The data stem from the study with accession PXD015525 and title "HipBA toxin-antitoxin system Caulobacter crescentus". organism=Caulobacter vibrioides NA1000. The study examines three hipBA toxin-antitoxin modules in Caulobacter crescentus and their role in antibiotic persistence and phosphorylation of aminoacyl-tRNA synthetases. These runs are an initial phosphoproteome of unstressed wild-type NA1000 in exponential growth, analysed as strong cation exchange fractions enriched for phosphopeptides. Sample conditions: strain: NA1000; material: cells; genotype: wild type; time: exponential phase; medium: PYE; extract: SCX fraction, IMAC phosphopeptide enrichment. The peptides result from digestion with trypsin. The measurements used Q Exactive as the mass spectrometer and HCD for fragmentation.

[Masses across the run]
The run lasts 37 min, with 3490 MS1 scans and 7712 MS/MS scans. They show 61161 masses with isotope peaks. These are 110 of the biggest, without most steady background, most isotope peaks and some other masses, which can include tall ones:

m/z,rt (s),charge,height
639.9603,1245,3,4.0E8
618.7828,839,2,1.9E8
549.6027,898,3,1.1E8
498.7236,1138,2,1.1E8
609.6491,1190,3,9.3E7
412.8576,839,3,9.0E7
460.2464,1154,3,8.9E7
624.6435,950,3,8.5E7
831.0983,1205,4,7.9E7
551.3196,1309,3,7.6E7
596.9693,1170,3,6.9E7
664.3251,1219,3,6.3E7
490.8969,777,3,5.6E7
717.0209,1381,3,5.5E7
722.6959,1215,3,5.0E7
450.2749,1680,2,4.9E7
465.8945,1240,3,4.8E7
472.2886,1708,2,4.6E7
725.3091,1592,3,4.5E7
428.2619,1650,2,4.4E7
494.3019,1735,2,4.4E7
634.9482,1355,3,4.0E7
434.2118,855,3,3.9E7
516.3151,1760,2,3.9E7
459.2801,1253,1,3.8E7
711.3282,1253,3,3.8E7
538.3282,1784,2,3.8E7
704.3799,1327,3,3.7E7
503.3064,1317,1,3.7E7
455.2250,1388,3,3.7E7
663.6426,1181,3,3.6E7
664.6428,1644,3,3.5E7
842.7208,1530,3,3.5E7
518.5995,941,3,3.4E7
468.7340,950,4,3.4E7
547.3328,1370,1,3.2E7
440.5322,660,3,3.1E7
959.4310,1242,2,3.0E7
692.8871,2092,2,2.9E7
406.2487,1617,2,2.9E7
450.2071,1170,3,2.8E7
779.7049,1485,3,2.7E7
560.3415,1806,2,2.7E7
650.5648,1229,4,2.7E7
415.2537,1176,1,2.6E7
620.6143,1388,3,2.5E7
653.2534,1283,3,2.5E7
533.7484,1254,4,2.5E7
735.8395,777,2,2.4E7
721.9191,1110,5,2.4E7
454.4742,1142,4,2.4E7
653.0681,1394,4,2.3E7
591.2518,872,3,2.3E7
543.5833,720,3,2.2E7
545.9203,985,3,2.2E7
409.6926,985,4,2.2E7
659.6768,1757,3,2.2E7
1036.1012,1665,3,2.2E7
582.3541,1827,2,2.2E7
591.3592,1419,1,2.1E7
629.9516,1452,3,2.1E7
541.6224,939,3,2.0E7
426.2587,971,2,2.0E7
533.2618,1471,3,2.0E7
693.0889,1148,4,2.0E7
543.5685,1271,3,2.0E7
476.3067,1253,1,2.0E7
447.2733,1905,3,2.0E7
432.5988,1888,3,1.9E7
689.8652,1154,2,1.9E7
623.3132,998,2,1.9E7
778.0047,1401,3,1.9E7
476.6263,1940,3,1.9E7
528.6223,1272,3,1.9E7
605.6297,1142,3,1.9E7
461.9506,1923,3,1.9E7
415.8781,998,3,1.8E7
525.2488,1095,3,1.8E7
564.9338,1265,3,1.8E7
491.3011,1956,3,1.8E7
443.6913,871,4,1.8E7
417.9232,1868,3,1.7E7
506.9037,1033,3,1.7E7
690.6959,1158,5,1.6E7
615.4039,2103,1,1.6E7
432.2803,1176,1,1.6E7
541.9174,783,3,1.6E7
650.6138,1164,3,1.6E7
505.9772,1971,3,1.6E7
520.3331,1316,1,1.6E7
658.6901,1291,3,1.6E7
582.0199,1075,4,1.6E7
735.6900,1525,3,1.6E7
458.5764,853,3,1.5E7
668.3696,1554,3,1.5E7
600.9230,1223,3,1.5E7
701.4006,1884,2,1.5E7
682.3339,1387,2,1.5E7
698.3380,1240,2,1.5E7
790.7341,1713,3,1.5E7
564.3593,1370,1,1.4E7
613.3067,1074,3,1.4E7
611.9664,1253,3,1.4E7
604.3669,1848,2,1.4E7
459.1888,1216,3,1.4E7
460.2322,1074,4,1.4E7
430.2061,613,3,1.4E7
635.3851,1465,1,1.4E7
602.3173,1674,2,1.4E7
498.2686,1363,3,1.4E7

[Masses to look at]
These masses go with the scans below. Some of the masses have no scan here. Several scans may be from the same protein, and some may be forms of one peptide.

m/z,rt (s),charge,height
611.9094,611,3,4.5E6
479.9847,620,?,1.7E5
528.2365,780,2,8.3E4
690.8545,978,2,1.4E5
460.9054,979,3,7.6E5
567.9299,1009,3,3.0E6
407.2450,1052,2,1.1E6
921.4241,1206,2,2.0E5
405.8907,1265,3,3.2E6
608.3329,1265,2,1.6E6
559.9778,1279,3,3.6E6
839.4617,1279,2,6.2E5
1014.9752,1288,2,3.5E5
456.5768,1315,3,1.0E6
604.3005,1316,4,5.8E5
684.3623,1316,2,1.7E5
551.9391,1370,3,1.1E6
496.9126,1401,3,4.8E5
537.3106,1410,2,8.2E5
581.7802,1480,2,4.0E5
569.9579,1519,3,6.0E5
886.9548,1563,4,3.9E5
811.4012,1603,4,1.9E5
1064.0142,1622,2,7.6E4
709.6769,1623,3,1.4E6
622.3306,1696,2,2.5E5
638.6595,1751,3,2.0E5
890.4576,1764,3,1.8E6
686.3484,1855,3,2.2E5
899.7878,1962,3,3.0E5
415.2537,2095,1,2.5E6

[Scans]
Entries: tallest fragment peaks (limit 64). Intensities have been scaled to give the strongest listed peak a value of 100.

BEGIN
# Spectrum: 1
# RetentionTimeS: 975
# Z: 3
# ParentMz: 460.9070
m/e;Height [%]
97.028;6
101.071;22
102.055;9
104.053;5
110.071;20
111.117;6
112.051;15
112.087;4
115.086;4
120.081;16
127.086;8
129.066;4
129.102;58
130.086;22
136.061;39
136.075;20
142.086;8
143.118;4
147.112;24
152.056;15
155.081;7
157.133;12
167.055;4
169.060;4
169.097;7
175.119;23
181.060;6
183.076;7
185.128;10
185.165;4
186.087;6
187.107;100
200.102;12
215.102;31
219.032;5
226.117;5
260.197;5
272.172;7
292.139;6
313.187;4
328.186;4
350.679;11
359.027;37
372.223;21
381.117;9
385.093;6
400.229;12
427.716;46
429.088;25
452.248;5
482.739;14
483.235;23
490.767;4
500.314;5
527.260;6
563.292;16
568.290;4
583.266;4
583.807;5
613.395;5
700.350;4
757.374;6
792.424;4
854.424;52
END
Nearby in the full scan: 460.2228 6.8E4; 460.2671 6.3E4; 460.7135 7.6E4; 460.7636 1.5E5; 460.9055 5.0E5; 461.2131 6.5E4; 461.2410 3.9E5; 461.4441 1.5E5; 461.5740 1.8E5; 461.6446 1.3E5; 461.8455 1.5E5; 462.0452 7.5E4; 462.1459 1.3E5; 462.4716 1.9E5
Proposed peptide: DVIAQPGHYGAPR - very high
Source protein: TolB protein (CCNA_00115, A0A0H3C2S9)
Peak identities: {"101.07": "Imm-Q", "110.07": "Imm-H", "112.09": "Imm-R-17", "127.09": "int PG-28", "129.07": "int GA", "136.08": "Imm-Y", "155.08": "int PG", "157.13": "int IA-28", "169.10": "int AP", "175.12": "y1", "185.13": "int IA", "187.11": "a2", "200.10": "int AQ", "215.10": "b2", "226.12": "int QP", "272.17": "y2", "292.14": "int PGH", "313.19": "int IAQ", "328.19": "b3", "350.68": "y6^2+", "400.23": "y4", "427.72": "y8^2+", "483.24": "y9-17^2+", "527.26": "y10^2+", "563.29": "y5", "583.81": "y11^2+", "700.35": "y6", "757.37": "y7", "854.42": "y8"}

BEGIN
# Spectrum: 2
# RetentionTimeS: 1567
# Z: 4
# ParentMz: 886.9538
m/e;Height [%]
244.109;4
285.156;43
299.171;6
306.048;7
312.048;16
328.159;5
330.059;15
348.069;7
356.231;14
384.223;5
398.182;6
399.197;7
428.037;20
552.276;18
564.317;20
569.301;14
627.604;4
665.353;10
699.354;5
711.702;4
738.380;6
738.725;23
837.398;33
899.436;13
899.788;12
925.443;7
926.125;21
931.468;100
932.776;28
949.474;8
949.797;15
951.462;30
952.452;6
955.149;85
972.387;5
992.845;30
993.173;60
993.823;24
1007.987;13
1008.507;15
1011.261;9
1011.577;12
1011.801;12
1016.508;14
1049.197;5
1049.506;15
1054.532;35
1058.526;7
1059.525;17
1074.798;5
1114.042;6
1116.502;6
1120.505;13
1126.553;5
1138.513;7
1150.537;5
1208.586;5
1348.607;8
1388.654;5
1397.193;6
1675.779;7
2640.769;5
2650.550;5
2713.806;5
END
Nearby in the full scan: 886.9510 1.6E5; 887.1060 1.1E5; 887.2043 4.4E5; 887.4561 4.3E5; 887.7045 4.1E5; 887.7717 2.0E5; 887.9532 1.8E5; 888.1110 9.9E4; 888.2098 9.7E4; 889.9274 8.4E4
Proposed peptide: GINVNAIAPGYFDTNNTEALRADQDRNAAILAR - high
Source protein: 2-dehydro-3-deoxy-D-gluconate 5-dehydrogenase (CCNA_01559, A0A0H3C8A2)
Peak identities: {"285.16": "b3", "299.17": "int NAI", "328.16": "int NVN", "356.23": "a4", "384.22": "b4", "399.20": "int NVNA", "552.28": "b6-17", "564.32": "y10^2+", "569.30": "b6", "665.35": "b7-17", "738.38": "y20^3+", "931.47": "y25^3+", "955.15": "y26^3+", "992.85": "y27^3+", "993.17": "y27^3+ isotope", "1016.51": "y28^3+", "1054.53": "y29^3+"}

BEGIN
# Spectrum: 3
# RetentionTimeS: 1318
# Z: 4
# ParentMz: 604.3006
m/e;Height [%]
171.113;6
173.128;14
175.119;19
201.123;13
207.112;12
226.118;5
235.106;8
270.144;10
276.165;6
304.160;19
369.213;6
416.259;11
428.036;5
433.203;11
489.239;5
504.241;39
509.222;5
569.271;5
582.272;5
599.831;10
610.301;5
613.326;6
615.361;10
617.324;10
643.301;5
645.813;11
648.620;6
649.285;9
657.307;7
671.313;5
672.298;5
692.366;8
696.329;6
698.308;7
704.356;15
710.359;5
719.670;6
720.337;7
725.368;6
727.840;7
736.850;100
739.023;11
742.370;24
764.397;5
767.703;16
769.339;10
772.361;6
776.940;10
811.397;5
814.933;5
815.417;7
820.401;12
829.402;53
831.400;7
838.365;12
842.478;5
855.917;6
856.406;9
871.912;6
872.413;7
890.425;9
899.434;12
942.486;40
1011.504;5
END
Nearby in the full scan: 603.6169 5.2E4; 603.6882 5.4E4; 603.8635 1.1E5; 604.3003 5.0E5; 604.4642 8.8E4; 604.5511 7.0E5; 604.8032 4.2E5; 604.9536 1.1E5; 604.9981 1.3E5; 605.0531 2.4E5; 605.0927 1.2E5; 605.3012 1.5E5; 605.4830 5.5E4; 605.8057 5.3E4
Proposed peptide: LSELDRLDPREGEEASLAEER - very high
Source protein: DNA repair protein RecN (CCNA_02062, A0A0H3C835)
Peak identities: {"173.13": "a2", "175.12": "y1", "201.12": "b2", "304.16": "y2", "433.20": "y3", "504.24": "y4", "569.27": "int PREGE", "617.32": "y5", "698.31": "int PREGEE", "704.36": "y6", "727.84": "y13-18^2+", "736.85": "y13^2+", "767.70": "y20^3+", "811.40": "b14-18^2+", "820.40": "b14^2+", "855.92": "b15^2+", "890.43": "b16-18^2+", "899.43": "b16^2+", "942.49": "b8"}

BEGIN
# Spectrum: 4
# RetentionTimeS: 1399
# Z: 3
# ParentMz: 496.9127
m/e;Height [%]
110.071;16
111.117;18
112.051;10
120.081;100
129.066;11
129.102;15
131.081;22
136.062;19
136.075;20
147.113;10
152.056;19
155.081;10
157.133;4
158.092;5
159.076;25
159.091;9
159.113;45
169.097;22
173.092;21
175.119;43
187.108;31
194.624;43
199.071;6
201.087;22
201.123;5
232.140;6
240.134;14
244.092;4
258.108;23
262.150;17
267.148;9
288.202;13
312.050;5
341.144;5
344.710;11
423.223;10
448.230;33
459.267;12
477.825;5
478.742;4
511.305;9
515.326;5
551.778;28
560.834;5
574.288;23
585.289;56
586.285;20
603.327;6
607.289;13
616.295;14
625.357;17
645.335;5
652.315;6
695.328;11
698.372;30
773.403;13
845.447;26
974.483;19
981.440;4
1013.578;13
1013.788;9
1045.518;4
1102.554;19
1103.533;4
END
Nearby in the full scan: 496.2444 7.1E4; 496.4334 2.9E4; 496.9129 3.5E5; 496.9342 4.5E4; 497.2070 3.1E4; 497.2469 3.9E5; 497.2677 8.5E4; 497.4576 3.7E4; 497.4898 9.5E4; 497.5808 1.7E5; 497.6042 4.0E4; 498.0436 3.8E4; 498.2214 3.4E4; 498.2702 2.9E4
Proposed peptide: VSAEGAEFIHWSR - very high
Source protein: TolB protein (CCNA_00115, A0A0H3C2S9)
Peak identities: {"110.07": "Imm-H", "120.08": "Imm-F", "129.07": "int GA", "131.08": "int SA-28", "158.09": "y1-17", "159.08": "int SA", "159.09": "Imm-W", "159.11": "a2", "169.10": "b2-18", "173.09": "int AE-28", "175.12": "y1", "187.11": "b2", "201.09": "int AE", "240.13": "b3-18", "258.11": "int AEG", "262.15": "y2", "423.22": "y6^2+", "448.23": "y3", "478.74": "y7-18^2+", "551.78": "y9^2+", "585.29": "y4", "607.29": "y10-18^2+", "616.30": "y10^2+", "695.33": "y12^2+", "698.37": "y5", "845.45": "y6", "974.48": "y7", "1045.52": "y8"}

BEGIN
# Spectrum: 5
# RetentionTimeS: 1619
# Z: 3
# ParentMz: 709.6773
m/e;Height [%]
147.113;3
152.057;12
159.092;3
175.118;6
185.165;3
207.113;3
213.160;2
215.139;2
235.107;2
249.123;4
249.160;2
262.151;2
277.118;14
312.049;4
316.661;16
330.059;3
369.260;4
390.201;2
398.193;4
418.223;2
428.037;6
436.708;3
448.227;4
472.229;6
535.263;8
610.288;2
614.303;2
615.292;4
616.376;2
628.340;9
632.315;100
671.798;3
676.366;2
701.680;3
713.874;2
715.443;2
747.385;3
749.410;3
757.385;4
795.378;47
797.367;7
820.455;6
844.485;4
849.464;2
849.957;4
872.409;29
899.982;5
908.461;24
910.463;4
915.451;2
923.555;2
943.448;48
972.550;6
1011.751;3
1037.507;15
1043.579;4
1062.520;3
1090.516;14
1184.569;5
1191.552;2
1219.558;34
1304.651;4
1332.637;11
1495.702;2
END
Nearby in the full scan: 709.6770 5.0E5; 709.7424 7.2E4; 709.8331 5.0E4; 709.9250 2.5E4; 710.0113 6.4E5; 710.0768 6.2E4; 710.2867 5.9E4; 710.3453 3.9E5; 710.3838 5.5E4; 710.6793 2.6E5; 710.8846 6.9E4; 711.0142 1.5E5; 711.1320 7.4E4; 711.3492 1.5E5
Proposed peptide: RLVSGDEDAFELYPSWSR - very high
Source protein: TolB protein (CCNA_00115, A0A0H3C2S9)
Peak identities: {"159.09": "Imm-W", "175.12": "y1", "185.17": "int LV-28", "213.16": "int LV", "249.12": "int FE-28", "262.15": "y2", "277.12": "int FE", "316.66": "y5^2+", "369.26": "b3", "390.20": "int FEL", "398.19": "y6^2+", "436.71": "b8^2+", "448.23": "y3", "472.23": "b9^2+", "535.26": "y4", "610.29": "b11^2+", "614.30": "y5-18", "615.29": "y5-17", "628.34": "b6", "632.32": "y5", "757.39": "b7", "795.38": "y6", "872.41": "b8", "908.46": "y7", "915.45": "a9", "943.45": "b9", "1037.51": "y8", "1062.52": "a10", "1090.52": "b10", "1184.57": "y9", "1219.56": "b11", "1304.65": "a12", "1332.64": "b12", "1495.70": "b13"}

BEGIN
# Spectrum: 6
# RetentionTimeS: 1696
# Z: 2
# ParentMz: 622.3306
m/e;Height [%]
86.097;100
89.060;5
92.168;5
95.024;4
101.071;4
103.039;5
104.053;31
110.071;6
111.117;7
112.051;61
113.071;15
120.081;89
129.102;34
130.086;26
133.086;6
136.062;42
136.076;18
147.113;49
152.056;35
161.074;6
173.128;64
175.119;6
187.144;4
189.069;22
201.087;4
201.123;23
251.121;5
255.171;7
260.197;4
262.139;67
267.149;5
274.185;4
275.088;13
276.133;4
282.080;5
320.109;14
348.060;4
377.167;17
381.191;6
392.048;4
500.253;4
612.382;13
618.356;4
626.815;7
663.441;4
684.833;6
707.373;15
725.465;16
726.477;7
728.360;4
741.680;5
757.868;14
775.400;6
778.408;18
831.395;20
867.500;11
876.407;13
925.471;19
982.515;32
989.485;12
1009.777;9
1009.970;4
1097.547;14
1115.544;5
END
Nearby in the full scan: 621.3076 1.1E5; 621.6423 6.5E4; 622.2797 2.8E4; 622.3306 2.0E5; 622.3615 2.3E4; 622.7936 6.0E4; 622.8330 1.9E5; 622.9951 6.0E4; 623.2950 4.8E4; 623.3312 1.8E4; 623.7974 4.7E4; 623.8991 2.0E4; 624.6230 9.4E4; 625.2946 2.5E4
Proposed peptide: [Formyl]-LILDRLDDDK - high
Source protein: Ribosomal silencing factor RsfS (rsfS, A0A0H3CCI2)
Peak identities: {"86.10": "Imm-L/I", "129.10": "y1-18", "130.09": "y1-17", "147.11": "y1", "255.17": "b2", "262.14": "y2", "377.17": "y3", "381.19": "y6^2+", "867.50": "b7", "876.41": "y7", "982.52": "b8", "989.49": "y8", "1097.55": "b9"}

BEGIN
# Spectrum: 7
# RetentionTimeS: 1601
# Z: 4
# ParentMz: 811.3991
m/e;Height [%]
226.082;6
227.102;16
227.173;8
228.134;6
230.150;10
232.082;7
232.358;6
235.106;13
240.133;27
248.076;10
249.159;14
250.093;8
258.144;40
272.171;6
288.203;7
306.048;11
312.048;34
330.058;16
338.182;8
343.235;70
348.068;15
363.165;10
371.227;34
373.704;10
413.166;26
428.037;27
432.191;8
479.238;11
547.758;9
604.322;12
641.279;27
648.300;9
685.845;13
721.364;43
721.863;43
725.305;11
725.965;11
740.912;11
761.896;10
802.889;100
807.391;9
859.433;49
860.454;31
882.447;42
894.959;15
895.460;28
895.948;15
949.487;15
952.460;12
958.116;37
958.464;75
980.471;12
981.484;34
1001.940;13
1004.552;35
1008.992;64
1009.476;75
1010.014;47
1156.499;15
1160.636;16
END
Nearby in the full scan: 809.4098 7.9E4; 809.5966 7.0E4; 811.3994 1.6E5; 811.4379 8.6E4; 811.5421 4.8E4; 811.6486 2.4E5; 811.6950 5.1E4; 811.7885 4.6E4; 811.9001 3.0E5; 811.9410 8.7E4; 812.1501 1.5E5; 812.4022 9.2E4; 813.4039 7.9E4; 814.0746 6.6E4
Proposed peptide: LSGIPEGELDSQGGNALYAYIHPDDREAVR - high
Source protein: histidine kinase (CCNA_03675, A0A0H3CCT3)
Peak identities: {"230.15": "a3", "240.13": "b3-18", "258.14": "b3", "343.24": "a4", "371.23": "b4", "413.17": "int PEGE", "479.24": "y8^2+", "641.28": "int PEGELD", "685.85": "y11^2+", "721.36": "y12^2+", "721.86": "y12^2+ isotope", "802.89": "y13^2+", "859.43": "y14^2+", "894.96": "y15^2+", "895.46": "y15^2+ isotope", "958.12": "y26^3+", "980.47": "y17^2+", "1008.99": "y18^2+"}

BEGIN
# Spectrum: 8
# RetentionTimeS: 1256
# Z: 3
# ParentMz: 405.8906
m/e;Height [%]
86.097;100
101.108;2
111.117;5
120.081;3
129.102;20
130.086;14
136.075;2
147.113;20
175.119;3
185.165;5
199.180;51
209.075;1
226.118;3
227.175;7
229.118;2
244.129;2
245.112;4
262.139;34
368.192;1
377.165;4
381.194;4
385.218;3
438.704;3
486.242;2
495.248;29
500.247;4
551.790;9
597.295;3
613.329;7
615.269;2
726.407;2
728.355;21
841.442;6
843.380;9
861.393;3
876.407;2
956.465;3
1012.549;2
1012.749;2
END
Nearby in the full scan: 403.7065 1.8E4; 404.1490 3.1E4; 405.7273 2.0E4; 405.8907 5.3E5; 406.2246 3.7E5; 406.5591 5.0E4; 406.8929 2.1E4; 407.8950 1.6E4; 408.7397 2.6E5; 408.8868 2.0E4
Relative to scan 6, this peptide measures about 28.00 Da lighter. Recurring here: scan 6's y1, y2, y3, y6^2+ and y7. Shifted by that mass: that scan's b2 to 227.18.
Proposed peptide: LILDRLDDDK - very high
Source protein: Ribosomal silencing factor RsfS (rsfS, A0A0H3CCI2)
Peak identities: {"86.10": "Imm-L/I", "101.11": "Imm-K", "129.10": "y1-18", "130.09": "y1-17", "147.11": "y1", "199.18": "a2", "227.18": "b2", "229.12": "int LD", "244.13": "y2-18", "245.11": "y2-17", "262.14": "y2", "377.17": "y3", "381.19": "y6^2+", "385.22": "int LDR", "438.70": "y7^2+", "486.24": "y8-18^2+", "495.25": "y8^2+", "500.25": "int DRLD", "551.79": "y9^2+", "876.41": "y7"}

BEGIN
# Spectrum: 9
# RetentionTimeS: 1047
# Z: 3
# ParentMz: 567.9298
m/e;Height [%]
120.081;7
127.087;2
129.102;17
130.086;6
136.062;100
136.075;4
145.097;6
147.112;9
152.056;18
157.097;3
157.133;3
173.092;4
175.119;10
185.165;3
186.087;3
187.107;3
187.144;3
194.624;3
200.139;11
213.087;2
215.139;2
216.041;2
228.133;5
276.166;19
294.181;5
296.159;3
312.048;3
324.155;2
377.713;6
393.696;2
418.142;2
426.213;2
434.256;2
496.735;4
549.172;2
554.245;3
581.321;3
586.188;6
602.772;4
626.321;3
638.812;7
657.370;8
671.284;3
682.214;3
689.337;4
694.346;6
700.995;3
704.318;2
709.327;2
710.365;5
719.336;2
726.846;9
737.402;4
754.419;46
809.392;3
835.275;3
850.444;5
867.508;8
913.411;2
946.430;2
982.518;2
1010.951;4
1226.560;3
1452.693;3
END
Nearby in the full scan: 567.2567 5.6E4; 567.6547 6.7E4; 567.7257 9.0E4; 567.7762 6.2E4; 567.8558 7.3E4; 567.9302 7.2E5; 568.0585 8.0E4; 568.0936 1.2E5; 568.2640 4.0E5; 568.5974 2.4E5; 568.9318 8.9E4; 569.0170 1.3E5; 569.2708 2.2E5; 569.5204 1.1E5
Proposed peptide: no confident match

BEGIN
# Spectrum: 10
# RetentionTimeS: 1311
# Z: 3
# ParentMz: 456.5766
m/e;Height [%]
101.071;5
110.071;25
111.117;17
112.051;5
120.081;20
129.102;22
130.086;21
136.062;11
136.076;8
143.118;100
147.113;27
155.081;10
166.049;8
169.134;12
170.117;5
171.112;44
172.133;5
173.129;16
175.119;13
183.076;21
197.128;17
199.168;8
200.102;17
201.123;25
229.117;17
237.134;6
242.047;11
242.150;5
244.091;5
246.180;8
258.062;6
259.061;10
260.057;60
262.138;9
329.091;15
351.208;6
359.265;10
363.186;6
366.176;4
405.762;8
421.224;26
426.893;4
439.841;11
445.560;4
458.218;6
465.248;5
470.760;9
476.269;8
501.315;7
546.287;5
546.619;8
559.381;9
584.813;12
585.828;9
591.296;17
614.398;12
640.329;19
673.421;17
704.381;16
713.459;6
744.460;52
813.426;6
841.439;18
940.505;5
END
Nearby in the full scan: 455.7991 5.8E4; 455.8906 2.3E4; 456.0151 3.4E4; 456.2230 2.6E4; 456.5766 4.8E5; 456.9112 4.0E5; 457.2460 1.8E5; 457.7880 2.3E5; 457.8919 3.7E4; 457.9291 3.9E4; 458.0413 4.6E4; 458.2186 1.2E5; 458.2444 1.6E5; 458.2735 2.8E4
Proposed peptide: AQDIVHIDLTDK - very high
Source protein: Ribosomal silencing factor RsfS (rsfS, A0A0H3CCI2)
Peak identities: {"101.07": "Imm-Q", "110.07": "Imm-H", "129.10": "y1-18", "130.09": "y1-17", "147.11": "y1", "183.08": "b2-17", "200.10": "b2", "262.14": "y2", "363.19": "y3", "366.18": "int HID", "421.22": "y7^2+", "465.25": "int DIVH", "470.76": "y8^2+", "476.27": "y4", "584.81": "y10^2+", "591.30": "y5", "640.33": "y11-17^2+", "704.38": "y6", "841.44": "y7", "940.51": "y8"}

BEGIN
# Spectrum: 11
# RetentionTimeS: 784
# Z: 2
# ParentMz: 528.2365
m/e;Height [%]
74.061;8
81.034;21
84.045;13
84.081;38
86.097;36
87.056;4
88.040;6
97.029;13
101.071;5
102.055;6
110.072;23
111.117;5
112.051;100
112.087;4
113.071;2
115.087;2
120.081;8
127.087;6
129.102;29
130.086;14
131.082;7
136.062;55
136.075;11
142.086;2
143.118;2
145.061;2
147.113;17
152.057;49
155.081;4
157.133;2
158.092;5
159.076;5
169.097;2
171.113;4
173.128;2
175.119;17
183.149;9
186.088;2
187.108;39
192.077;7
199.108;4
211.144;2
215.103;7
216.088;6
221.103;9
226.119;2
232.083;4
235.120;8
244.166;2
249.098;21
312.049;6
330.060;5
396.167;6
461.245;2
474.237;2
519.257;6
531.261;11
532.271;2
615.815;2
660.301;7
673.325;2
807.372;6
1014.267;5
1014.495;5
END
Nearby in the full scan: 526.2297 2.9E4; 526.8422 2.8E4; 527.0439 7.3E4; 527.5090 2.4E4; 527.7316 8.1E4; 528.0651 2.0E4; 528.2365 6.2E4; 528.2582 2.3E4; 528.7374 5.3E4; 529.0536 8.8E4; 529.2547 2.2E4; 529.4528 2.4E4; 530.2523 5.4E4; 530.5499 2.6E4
Proposed peptide: [Gln->pyro-Glu]-QHFEGGGGAGR - very high
Source protein: ATP phosphoribosyltransferase regulatory subunit (CCNA_03627, A0A0H3CDV1)
Peak identities: {"84.05": "a1", "101.07": "Imm-Q", "102.06": "Imm-E", "110.07": "Imm-H", "112.09": "Imm-R-17", "120.08": "Imm-F", "158.09": "y1-17", "175.12": "y1", "221.10": "a2", "249.10": "b2", "396.17": "b3", "474.24": "y6", "531.26": "y7", "660.30": "y8", "807.37": "y9"}

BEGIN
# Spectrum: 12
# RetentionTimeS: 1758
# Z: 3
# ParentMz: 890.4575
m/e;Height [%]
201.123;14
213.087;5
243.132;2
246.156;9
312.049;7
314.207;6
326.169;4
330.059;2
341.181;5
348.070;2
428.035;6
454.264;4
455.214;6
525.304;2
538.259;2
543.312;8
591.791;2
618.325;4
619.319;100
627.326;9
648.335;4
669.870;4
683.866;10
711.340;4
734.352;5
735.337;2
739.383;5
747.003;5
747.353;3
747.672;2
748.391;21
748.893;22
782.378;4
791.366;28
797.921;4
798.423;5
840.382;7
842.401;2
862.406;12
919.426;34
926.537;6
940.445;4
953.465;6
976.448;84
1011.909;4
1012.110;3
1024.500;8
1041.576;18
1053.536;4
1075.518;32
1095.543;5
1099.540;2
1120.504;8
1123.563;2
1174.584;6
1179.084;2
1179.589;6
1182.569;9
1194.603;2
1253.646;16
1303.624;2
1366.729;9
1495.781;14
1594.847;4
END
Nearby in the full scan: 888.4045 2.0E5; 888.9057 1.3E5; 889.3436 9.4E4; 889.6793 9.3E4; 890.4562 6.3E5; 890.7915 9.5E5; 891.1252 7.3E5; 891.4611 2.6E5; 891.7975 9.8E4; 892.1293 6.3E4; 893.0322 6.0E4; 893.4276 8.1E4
Proposed peptide: SLISAALNRDPDIEVVGGAGDPFEAR - very high
Source protein: Protein-glutamate methylesterase/protein-glutamine glutaminase 1 (cheB1, O87717)
Peak identities: {"201.12": "b2", "213.09": "int DP", "243.13": "int IE", "246.16": "y2", "314.21": "b3", "326.17": "int PDI", "454.26": "b5-18", "455.21": "int PDIE", "525.30": "b6-18", "538.26": "y11^2+", "543.31": "b6", "618.33": "b12-18^2+", "619.32": "y5", "627.33": "b12^2+", "683.87": "b13^2+", "734.35": "y6", "739.38": "b14-18^2+", "748.39": "b14^2+", "748.89": "b14^2+ isotope", "791.37": "y7", "797.92": "b15^2+", "798.42": "b15^2+ isotope", "862.41": "y8", "919.43": "y9", "926.54": "b9", "976.45": "y10", "1041.58": "b10", "1075.52": "y11", "1099.54": "y21^2+", "1174.58": "y12", "1253.65": "b12", "1303.62": "y13", "1366.73": "b13", "1495.78": "b14", "1594.85": "b15"}

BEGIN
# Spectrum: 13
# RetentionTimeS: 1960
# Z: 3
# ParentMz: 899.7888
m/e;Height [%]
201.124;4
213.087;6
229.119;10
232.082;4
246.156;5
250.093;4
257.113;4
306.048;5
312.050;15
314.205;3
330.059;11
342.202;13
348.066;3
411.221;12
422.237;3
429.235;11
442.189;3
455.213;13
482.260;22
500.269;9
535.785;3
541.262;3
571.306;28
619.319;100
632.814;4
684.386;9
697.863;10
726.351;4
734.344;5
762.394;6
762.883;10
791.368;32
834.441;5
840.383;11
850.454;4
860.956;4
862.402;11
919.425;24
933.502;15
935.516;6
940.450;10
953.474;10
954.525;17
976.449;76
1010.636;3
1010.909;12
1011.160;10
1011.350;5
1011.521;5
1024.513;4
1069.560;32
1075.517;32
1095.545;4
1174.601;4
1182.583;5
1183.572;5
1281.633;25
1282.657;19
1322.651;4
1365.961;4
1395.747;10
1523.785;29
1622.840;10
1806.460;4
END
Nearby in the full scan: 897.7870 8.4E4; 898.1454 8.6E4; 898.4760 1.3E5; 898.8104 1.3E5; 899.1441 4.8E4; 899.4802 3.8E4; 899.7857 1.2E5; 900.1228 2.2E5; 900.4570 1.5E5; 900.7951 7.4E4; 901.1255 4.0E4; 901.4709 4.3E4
Relative to scan 12, this peptide measures about 27.99 Da heavier. Recurring here: that scan's y5, y6, y7, y8, y9, y10, y11 and y12. Moved by the same mass: that scan's b2 to 229.12, b3 to 342.20, b6 to 571.31, b9 to 954.53, b10 to 1069.56.
Proposed peptide: [Formyl]-SLISAALNRDPDIEVVGGAGDPFEAR - high
Source protein: Protein-glutamate methylesterase/protein-glutamine glutaminase 1 (cheB1, O87717)
Peak identities: {"201.12": "a2", "213.09": "int DP", "229.12": "b2", "246.16": "y2", "314.21": "a3", "342.20": "b3", "411.22": "b4-18", "429.24": "b4", "455.21": "int PDIE", "482.26": "b5-18", "500.27": "b5", "571.31": "b6", "619.32": "y5", "632.81": "b12-17^2+", "684.39": "b7", "697.86": "b13^2+", "734.34": "y6", "762.39": "b14^2+", "791.37": "y7", "862.40": "y8", "919.43": "y9", "954.53": "b9", "976.45": "y10", "1069.56": "b10", "1075.52": "y11", "1174.60": "y12", "1281.63": "b12", "1282.66": "y25-18^2+", "1523.79": "b14", "1622.84": "b15"}

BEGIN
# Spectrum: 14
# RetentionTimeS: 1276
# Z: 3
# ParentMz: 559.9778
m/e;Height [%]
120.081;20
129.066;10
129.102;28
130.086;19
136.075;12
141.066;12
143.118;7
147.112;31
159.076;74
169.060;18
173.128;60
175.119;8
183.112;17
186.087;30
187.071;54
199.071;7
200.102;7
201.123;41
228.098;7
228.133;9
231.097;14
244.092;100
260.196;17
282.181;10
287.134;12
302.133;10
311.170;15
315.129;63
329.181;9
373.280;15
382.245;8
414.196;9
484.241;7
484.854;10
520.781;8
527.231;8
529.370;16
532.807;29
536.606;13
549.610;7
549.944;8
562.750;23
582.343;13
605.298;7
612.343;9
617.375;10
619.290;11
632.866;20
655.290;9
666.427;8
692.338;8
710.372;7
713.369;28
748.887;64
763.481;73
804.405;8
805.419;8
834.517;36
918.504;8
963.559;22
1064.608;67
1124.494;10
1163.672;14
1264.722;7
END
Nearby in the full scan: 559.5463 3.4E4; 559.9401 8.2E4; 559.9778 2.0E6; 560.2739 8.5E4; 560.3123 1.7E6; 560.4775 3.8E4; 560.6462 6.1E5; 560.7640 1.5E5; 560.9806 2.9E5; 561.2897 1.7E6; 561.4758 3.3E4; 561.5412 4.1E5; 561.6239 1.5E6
Proposed peptide: DAGAVTVTEAPHGVLLK - very high
Source protein: Superoxide dismutase [Cu-Zn] (sodC, P20379)
Peak identities: {"129.07": "int AG", "129.10": "y1-18", "130.09": "y1-17", "147.11": "y1", "159.08": "a2", "169.06": "b2-18", "173.13": "int VT-28", "183.11": "int VT-18", "187.07": "b2", "200.10": "int AGA", "201.12": "int VT", "228.13": "int GAV", "231.10": "int TE", "244.09": "b3", "260.20": "y2", "287.13": "a4", "302.13": "int TEA", "315.13": "b4", "329.18": "int GAVT", "373.28": "y3", "382.25": "y7^2+", "414.20": "b5", "529.37": "y5", "532.81": "y10^2+", "582.34": "y11^2+", "617.38": "int PHGVLL", "632.87": "y12^2+", "666.43": "y6", "763.48": "y7", "834.52": "y8", "963.56": "y9", "1064.61": "y10", "1163.67": "y11", "1264.72": "y12"}

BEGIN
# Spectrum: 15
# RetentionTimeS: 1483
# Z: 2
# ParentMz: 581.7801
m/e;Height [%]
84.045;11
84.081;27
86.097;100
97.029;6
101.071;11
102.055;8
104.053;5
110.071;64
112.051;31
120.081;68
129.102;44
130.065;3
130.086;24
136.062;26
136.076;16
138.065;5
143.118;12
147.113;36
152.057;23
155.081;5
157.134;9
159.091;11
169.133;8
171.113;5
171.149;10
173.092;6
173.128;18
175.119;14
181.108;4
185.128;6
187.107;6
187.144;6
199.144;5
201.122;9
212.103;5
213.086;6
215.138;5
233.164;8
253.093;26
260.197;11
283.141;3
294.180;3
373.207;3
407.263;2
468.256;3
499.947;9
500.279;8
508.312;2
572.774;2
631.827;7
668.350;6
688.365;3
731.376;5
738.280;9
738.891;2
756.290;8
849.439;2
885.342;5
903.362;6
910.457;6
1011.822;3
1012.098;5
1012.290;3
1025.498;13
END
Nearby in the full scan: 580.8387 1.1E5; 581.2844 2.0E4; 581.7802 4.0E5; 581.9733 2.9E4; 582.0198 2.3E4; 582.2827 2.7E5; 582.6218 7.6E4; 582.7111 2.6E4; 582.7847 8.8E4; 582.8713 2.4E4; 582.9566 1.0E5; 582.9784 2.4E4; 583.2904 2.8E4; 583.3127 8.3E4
Proposed peptide: HDSWETFLK - very high
Source protein: tRNA (cytidine(34)-2'-O)-methyltransferase (trmL, A0A0H3C4U6)
Peak identities: {"84.05": "Imm-E-18", "84.08": "Imm-K-17", "86.10": "Imm-L/I", "102.06": "Imm-E", "110.07": "Imm-H", "120.08": "Imm-F", "129.10": "y1-18", "130.09": "y1-17", "147.11": "y1", "159.09": "Imm-W", "253.09": "b2", "260.20": "y2", "407.26": "y3", "508.31": "y4", "572.77": "precursor-18^2+", "738.28": "b6-18", "756.29": "b6", "885.34": "b7-18", "903.36": "b7", "910.46": "y7", "1025.50": "y8"}

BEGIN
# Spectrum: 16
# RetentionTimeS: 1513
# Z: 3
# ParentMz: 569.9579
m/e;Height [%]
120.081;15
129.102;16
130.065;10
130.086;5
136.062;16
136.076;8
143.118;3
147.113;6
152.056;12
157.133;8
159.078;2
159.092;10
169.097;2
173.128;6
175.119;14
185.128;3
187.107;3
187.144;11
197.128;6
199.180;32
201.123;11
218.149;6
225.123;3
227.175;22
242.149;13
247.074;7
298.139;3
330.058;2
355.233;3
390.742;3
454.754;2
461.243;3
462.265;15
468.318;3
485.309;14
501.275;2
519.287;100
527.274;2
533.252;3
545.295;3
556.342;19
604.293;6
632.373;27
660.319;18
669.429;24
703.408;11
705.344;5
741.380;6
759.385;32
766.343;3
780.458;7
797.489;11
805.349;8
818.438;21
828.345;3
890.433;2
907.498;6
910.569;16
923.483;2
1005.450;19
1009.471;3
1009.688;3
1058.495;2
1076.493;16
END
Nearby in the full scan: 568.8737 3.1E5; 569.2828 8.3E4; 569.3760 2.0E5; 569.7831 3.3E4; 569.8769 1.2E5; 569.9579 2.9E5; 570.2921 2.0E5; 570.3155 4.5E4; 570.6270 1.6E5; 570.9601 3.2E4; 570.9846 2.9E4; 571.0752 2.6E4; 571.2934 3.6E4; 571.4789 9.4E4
Proposed peptide: KTESVDVMDALGSSIR - very high
Source protein: NADH-quinone oxidoreductase (nuoG, A0A0H3C8S6)
Peak identities: {"157.13": "int AL-28", "169.10": "int SV-18", "173.13": "int SI-28", "175.12": "y1", "185.13": "int AL", "187.11": "int SV", "201.12": "int SI", "242.15": "int ALG", "247.07": "int MD", "462.27": "y4", "501.28": "y5-18", "519.29": "y5", "545.30": "b5", "632.37": "y6", "660.32": "b6", "703.41": "y7", "741.38": "b7-18", "759.39": "b7", "818.44": "y8", "890.43": "b8", "1005.45": "b9", "1076.49": "b10"}
Probably co-isolated: LILQIAPAVAK, 2+, precursor 568.87. Ions: y1 147.11, y2 218.15, b2 227.18, b4 468.32, y5 485.31, y6 556.34, y7 669.43, y8 797.49, y9 910.57

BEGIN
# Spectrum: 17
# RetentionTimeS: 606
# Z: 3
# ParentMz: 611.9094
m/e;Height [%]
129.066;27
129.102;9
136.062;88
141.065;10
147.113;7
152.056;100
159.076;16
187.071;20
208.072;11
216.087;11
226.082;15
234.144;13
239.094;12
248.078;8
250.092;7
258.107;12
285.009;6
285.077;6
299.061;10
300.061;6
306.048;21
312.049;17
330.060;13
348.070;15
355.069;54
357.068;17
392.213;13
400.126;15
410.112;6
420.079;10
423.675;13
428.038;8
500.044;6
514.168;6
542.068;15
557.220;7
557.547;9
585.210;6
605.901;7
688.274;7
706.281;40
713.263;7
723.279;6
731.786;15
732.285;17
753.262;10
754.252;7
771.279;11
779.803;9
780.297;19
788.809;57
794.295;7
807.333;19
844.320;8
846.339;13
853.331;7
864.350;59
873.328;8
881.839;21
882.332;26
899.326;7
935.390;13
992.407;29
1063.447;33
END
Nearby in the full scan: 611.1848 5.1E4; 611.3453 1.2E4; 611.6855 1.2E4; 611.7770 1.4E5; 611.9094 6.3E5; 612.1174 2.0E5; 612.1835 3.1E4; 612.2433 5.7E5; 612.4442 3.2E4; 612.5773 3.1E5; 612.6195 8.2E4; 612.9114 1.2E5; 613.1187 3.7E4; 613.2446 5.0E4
Proposed peptide: unknown

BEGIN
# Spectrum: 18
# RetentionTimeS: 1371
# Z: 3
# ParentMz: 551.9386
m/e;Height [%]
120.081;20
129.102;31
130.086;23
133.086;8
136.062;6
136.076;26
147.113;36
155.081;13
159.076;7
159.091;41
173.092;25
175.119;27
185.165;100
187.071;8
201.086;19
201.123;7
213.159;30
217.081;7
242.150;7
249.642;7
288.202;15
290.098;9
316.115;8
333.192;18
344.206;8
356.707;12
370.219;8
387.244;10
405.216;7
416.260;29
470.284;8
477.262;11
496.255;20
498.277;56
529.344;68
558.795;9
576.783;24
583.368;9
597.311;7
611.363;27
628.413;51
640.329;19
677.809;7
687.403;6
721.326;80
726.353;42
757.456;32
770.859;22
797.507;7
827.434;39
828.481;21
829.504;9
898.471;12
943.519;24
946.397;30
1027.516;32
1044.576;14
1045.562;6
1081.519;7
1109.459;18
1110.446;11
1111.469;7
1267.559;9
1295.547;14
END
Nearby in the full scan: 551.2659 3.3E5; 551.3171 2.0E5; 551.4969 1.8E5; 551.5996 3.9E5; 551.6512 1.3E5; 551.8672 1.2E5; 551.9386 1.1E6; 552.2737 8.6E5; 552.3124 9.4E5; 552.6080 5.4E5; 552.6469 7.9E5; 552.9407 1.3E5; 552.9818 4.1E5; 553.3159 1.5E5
Proposed peptide: IVSSDAGWRADYWK - very high
Source protein: Acyl-CoA dehydrogenase, short-chain specific (CCNA_01369, A0A0H3C7X5)
Peak identities: {"129.10": "y1-18", "130.09": "y1-17", "136.08": "Imm-Y", "147.11": "y1", "159.09": "Imm-W", "185.17": "a2", "213.16": "b2", "290.10": "int SSD", "333.19": "y2", "496.26": "y3", "576.78": "y9^2+", "677.81": "y11^2+", "721.33": "y12^2+", "770.86": "y13^2+", "1081.52": "y8"}
Probably co-isolated: RVNQLTDAEVLQIR, 3+, precursor 552.31. Ions: y1 175.12, y2 288.20, b3 370.22, y3 416.26, b4 498.28, y4 529.34, b5 611.36, y5 628.41, y6 757.46, b7 827.43, b8 898.47, y8 943.52, b9 1027.52

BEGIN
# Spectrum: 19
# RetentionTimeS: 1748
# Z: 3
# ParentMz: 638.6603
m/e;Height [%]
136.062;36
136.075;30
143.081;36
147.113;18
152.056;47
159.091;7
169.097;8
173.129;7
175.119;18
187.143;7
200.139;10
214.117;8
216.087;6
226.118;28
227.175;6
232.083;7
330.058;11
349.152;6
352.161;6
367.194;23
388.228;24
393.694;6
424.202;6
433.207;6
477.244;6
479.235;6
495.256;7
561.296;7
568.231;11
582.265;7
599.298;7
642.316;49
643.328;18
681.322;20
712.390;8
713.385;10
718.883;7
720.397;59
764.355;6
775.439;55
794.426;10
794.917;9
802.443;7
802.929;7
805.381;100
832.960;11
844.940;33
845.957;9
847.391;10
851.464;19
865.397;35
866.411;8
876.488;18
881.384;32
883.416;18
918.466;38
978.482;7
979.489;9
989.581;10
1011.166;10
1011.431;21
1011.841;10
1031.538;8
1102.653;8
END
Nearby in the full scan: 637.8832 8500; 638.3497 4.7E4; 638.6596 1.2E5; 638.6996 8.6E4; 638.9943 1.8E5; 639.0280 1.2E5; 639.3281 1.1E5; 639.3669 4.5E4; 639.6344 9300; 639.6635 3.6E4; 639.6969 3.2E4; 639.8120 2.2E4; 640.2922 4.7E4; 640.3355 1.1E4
Proposed peptide: VDHTDLTTLLYFQGYK - very high
Source protein: Phosphoserine phosphatase (CCNA_02182, A0A0H3C974)
Peak identities: {"136.08": "Imm-Y", "147.11": "y1", "349.15": "int QGY", "352.16": "b3", "367.19": "y3", "433.21": "b8-18^2+", "477.24": "y4-18", "495.26": "y4", "568.23": "b5", "642.32": "y5", "681.32": "b6", "764.36": "b7-18", "805.38": "y6", "865.40": "b8-18", "883.42": "b8", "918.47": "y7", "978.48": "b9-18", "1031.54": "y8"}
Probably co-isolated: AAAPGTTIEILTPDFLRK, 3+, precursor 638.70. Ions: b2 143.08, b3 214.12, y6 775.44, y7 876.49, y9 1102.65

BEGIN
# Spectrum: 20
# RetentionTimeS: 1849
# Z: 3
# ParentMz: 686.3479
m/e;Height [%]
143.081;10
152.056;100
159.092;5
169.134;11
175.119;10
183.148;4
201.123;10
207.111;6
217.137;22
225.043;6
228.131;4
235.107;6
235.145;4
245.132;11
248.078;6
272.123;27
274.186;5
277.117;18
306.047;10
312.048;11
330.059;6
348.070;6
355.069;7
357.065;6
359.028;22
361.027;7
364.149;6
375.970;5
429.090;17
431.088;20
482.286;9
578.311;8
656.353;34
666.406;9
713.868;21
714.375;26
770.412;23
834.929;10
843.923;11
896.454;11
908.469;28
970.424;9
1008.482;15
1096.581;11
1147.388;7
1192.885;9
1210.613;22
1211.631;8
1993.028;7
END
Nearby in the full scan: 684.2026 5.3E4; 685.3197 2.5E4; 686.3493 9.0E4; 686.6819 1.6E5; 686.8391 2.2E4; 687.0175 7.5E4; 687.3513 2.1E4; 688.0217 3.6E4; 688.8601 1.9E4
Proposed peptide: AAEVYAEINSLDDALAHVR - very high
Source protein: TolB protein (CCNA_00115, A0A0H3C2S9)
Peak identities: {"143.08": "b2", "175.12": "y1", "272.12": "b3", "274.19": "y2", "364.15": "int YAE", "482.29": "y4", "666.41": "y6", "834.93": "y15-18^2+", "843.92": "y15^2+", "896.45": "y8", "1096.58": "y10", "1210.61": "y11"}

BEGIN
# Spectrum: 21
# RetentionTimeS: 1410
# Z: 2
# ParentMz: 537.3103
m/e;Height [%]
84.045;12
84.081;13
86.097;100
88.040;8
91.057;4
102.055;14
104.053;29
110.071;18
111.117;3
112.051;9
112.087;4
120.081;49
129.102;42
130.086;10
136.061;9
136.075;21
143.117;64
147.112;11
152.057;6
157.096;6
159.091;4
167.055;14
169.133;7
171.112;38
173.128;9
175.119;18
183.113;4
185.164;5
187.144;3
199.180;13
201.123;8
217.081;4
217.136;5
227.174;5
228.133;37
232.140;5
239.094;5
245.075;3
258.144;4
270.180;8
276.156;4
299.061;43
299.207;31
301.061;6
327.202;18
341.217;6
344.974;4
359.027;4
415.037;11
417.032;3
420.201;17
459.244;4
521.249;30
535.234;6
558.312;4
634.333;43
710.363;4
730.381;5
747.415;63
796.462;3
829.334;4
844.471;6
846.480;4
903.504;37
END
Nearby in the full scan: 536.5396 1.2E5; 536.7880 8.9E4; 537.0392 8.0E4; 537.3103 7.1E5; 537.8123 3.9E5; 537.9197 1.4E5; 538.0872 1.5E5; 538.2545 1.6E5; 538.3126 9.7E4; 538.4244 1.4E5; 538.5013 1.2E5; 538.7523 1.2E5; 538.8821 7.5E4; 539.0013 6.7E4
Proposed peptide: AVGVILTGMGR - very high
Source protein: Protein-glutamate methylesterase/protein-glutamine glutaminase 1 (cheB1, O87717)
Peak identities: {"86.10": "Imm-L/I", "104.05": "Imm-M", "112.09": "Imm-R-17", "129.10": "int VG-28", "143.12": "a2", "157.10": "int VG", "171.11": "b2", "175.12": "y1", "199.18": "int IL-28", "227.17": "int IL", "228.13": "b3", "232.14": "y2", "270.18": "int GVI", "299.21": "a4", "327.20": "b4", "420.20": "y4", "521.25": "y5", "634.33": "y6", "747.42": "y7", "846.48": "y8", "903.50": "y9"}

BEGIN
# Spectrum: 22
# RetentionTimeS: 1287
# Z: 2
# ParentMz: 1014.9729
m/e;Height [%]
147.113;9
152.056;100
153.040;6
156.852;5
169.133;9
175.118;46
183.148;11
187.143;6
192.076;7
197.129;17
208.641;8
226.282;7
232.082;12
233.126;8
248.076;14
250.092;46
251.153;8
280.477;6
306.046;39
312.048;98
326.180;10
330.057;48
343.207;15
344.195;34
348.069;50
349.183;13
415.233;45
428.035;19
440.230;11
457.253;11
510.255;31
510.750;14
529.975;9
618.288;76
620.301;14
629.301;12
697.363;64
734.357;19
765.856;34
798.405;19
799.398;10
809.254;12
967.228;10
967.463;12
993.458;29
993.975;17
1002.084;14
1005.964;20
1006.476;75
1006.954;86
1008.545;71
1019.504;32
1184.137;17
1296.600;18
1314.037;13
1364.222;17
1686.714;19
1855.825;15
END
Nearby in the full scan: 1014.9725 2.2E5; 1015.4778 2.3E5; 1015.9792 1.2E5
Proposed peptide: no confident match

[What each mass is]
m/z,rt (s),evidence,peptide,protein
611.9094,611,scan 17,not assigned,-
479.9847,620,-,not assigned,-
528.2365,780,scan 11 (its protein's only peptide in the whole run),[Gln->pyro-Glu]-QHFEGGGGAGR,ATP phosphoribosyltransferase regulatory subunit (A0A0H3CDV1) (rests on one peptide)
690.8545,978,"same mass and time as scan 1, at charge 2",DVIAQPGHYGAPR,TolB protein (A0A0H3C2S9)
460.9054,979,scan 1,DVIAQPGHYGAPR,TolB protein (A0A0H3C2S9)
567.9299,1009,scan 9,not assigned,-
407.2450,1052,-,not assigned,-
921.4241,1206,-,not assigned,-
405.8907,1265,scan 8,LILDRLDDDK,rsfS
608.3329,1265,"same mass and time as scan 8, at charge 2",LILDRLDDDK,rsfS
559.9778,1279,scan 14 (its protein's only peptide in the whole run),DAGAVTVTEAPHGVLLK,sodC (rests on one peptide)
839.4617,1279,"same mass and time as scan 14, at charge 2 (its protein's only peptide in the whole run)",DAGAVTVTEAPHGVLLK,sodC (rests on one peptide)
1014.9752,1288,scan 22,not assigned,-
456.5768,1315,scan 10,AQDIVHIDLTDK,rsfS
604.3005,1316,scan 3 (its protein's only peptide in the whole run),LSELDRLDPREGEEASLAEER,DNA repair protein RecN (A0A0H3C835) (rests on one peptide)
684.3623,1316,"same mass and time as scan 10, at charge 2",AQDIVHIDLTDK,rsfS
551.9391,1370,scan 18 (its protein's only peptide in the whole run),IVSSDAGWRADYWK,"Acyl-CoA dehydrogenase, short-chain specific (A0A0H3C7X5) (rests on one peptide)"
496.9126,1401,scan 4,VSAEGAEFIHWSR,TolB protein (A0A0H3C2S9)
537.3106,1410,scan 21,AVGVILTGMGR,cheB1
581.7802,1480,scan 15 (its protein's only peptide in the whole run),HDSWETFLK,trmL (rests on one peptide)
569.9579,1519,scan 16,KTESVDVMDALGSSIR,nuoG
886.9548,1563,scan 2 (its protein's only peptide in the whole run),GINVNAIAPGYFDTNNTEALRADQDRNAAILAR,2-dehydro-3-deoxy-D-gluconate 5-dehydrogenase (A0A0H3C8A2) (rests on one peptide)
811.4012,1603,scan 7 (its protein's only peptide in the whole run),LSGIPEGELDSQGGNALYAYIHPDDREAVR,histidine kinase (A0A0H3CCT3) (rests on one peptide)
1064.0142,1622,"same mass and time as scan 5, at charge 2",RLVSGDEDAFELYPSWSR,TolB protein (A0A0H3C2S9)
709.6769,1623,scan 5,RLVSGDEDAFELYPSWSR,TolB protein (A0A0H3C2S9)
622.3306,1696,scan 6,[Formyl]-LILDRLDDDK,rsfS
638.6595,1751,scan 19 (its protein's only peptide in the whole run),VDHTDLTTLLYFQGYK,Phosphoserine phosphatase (A0A0H3C974) (rests on one peptide)
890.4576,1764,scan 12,SLISAALNRDPDIEVVGGAGDPFEAR,cheB1
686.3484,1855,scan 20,AAEVYAEINSLDDALAHVR,TolB protein (A0A0H3C2S9)
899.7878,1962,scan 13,[Formyl]-SLISAALNRDPDIEVVGGAGDPFEAR,cheB1
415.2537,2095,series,"probably a PEG-type polymer or detergent, in a series with steps of C2H4O",-

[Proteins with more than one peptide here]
- Scans 1, 4, 5 and 20: 4 peptides of TolB protein (CCNA_00115, A0A0H3C2S9). These scans cover residues 414-431, 461-473, 608-620 and 811-829 of its 1109 residues.
- Scans 6, 8 and 10: 2 peptides of Ribosomal silencing factor RsfS (rsfS, A0A0H3CCI2). These scans cover residues 37-58 of its 143 residues.
- Scans 12, 13 and 21: 2 peptides of Protein-glutamate methylesterase/protein-glutamine glutaminase 1 (cheB1, O87717). These scans cover residues 17-42 and 274-284 of its 344 residues.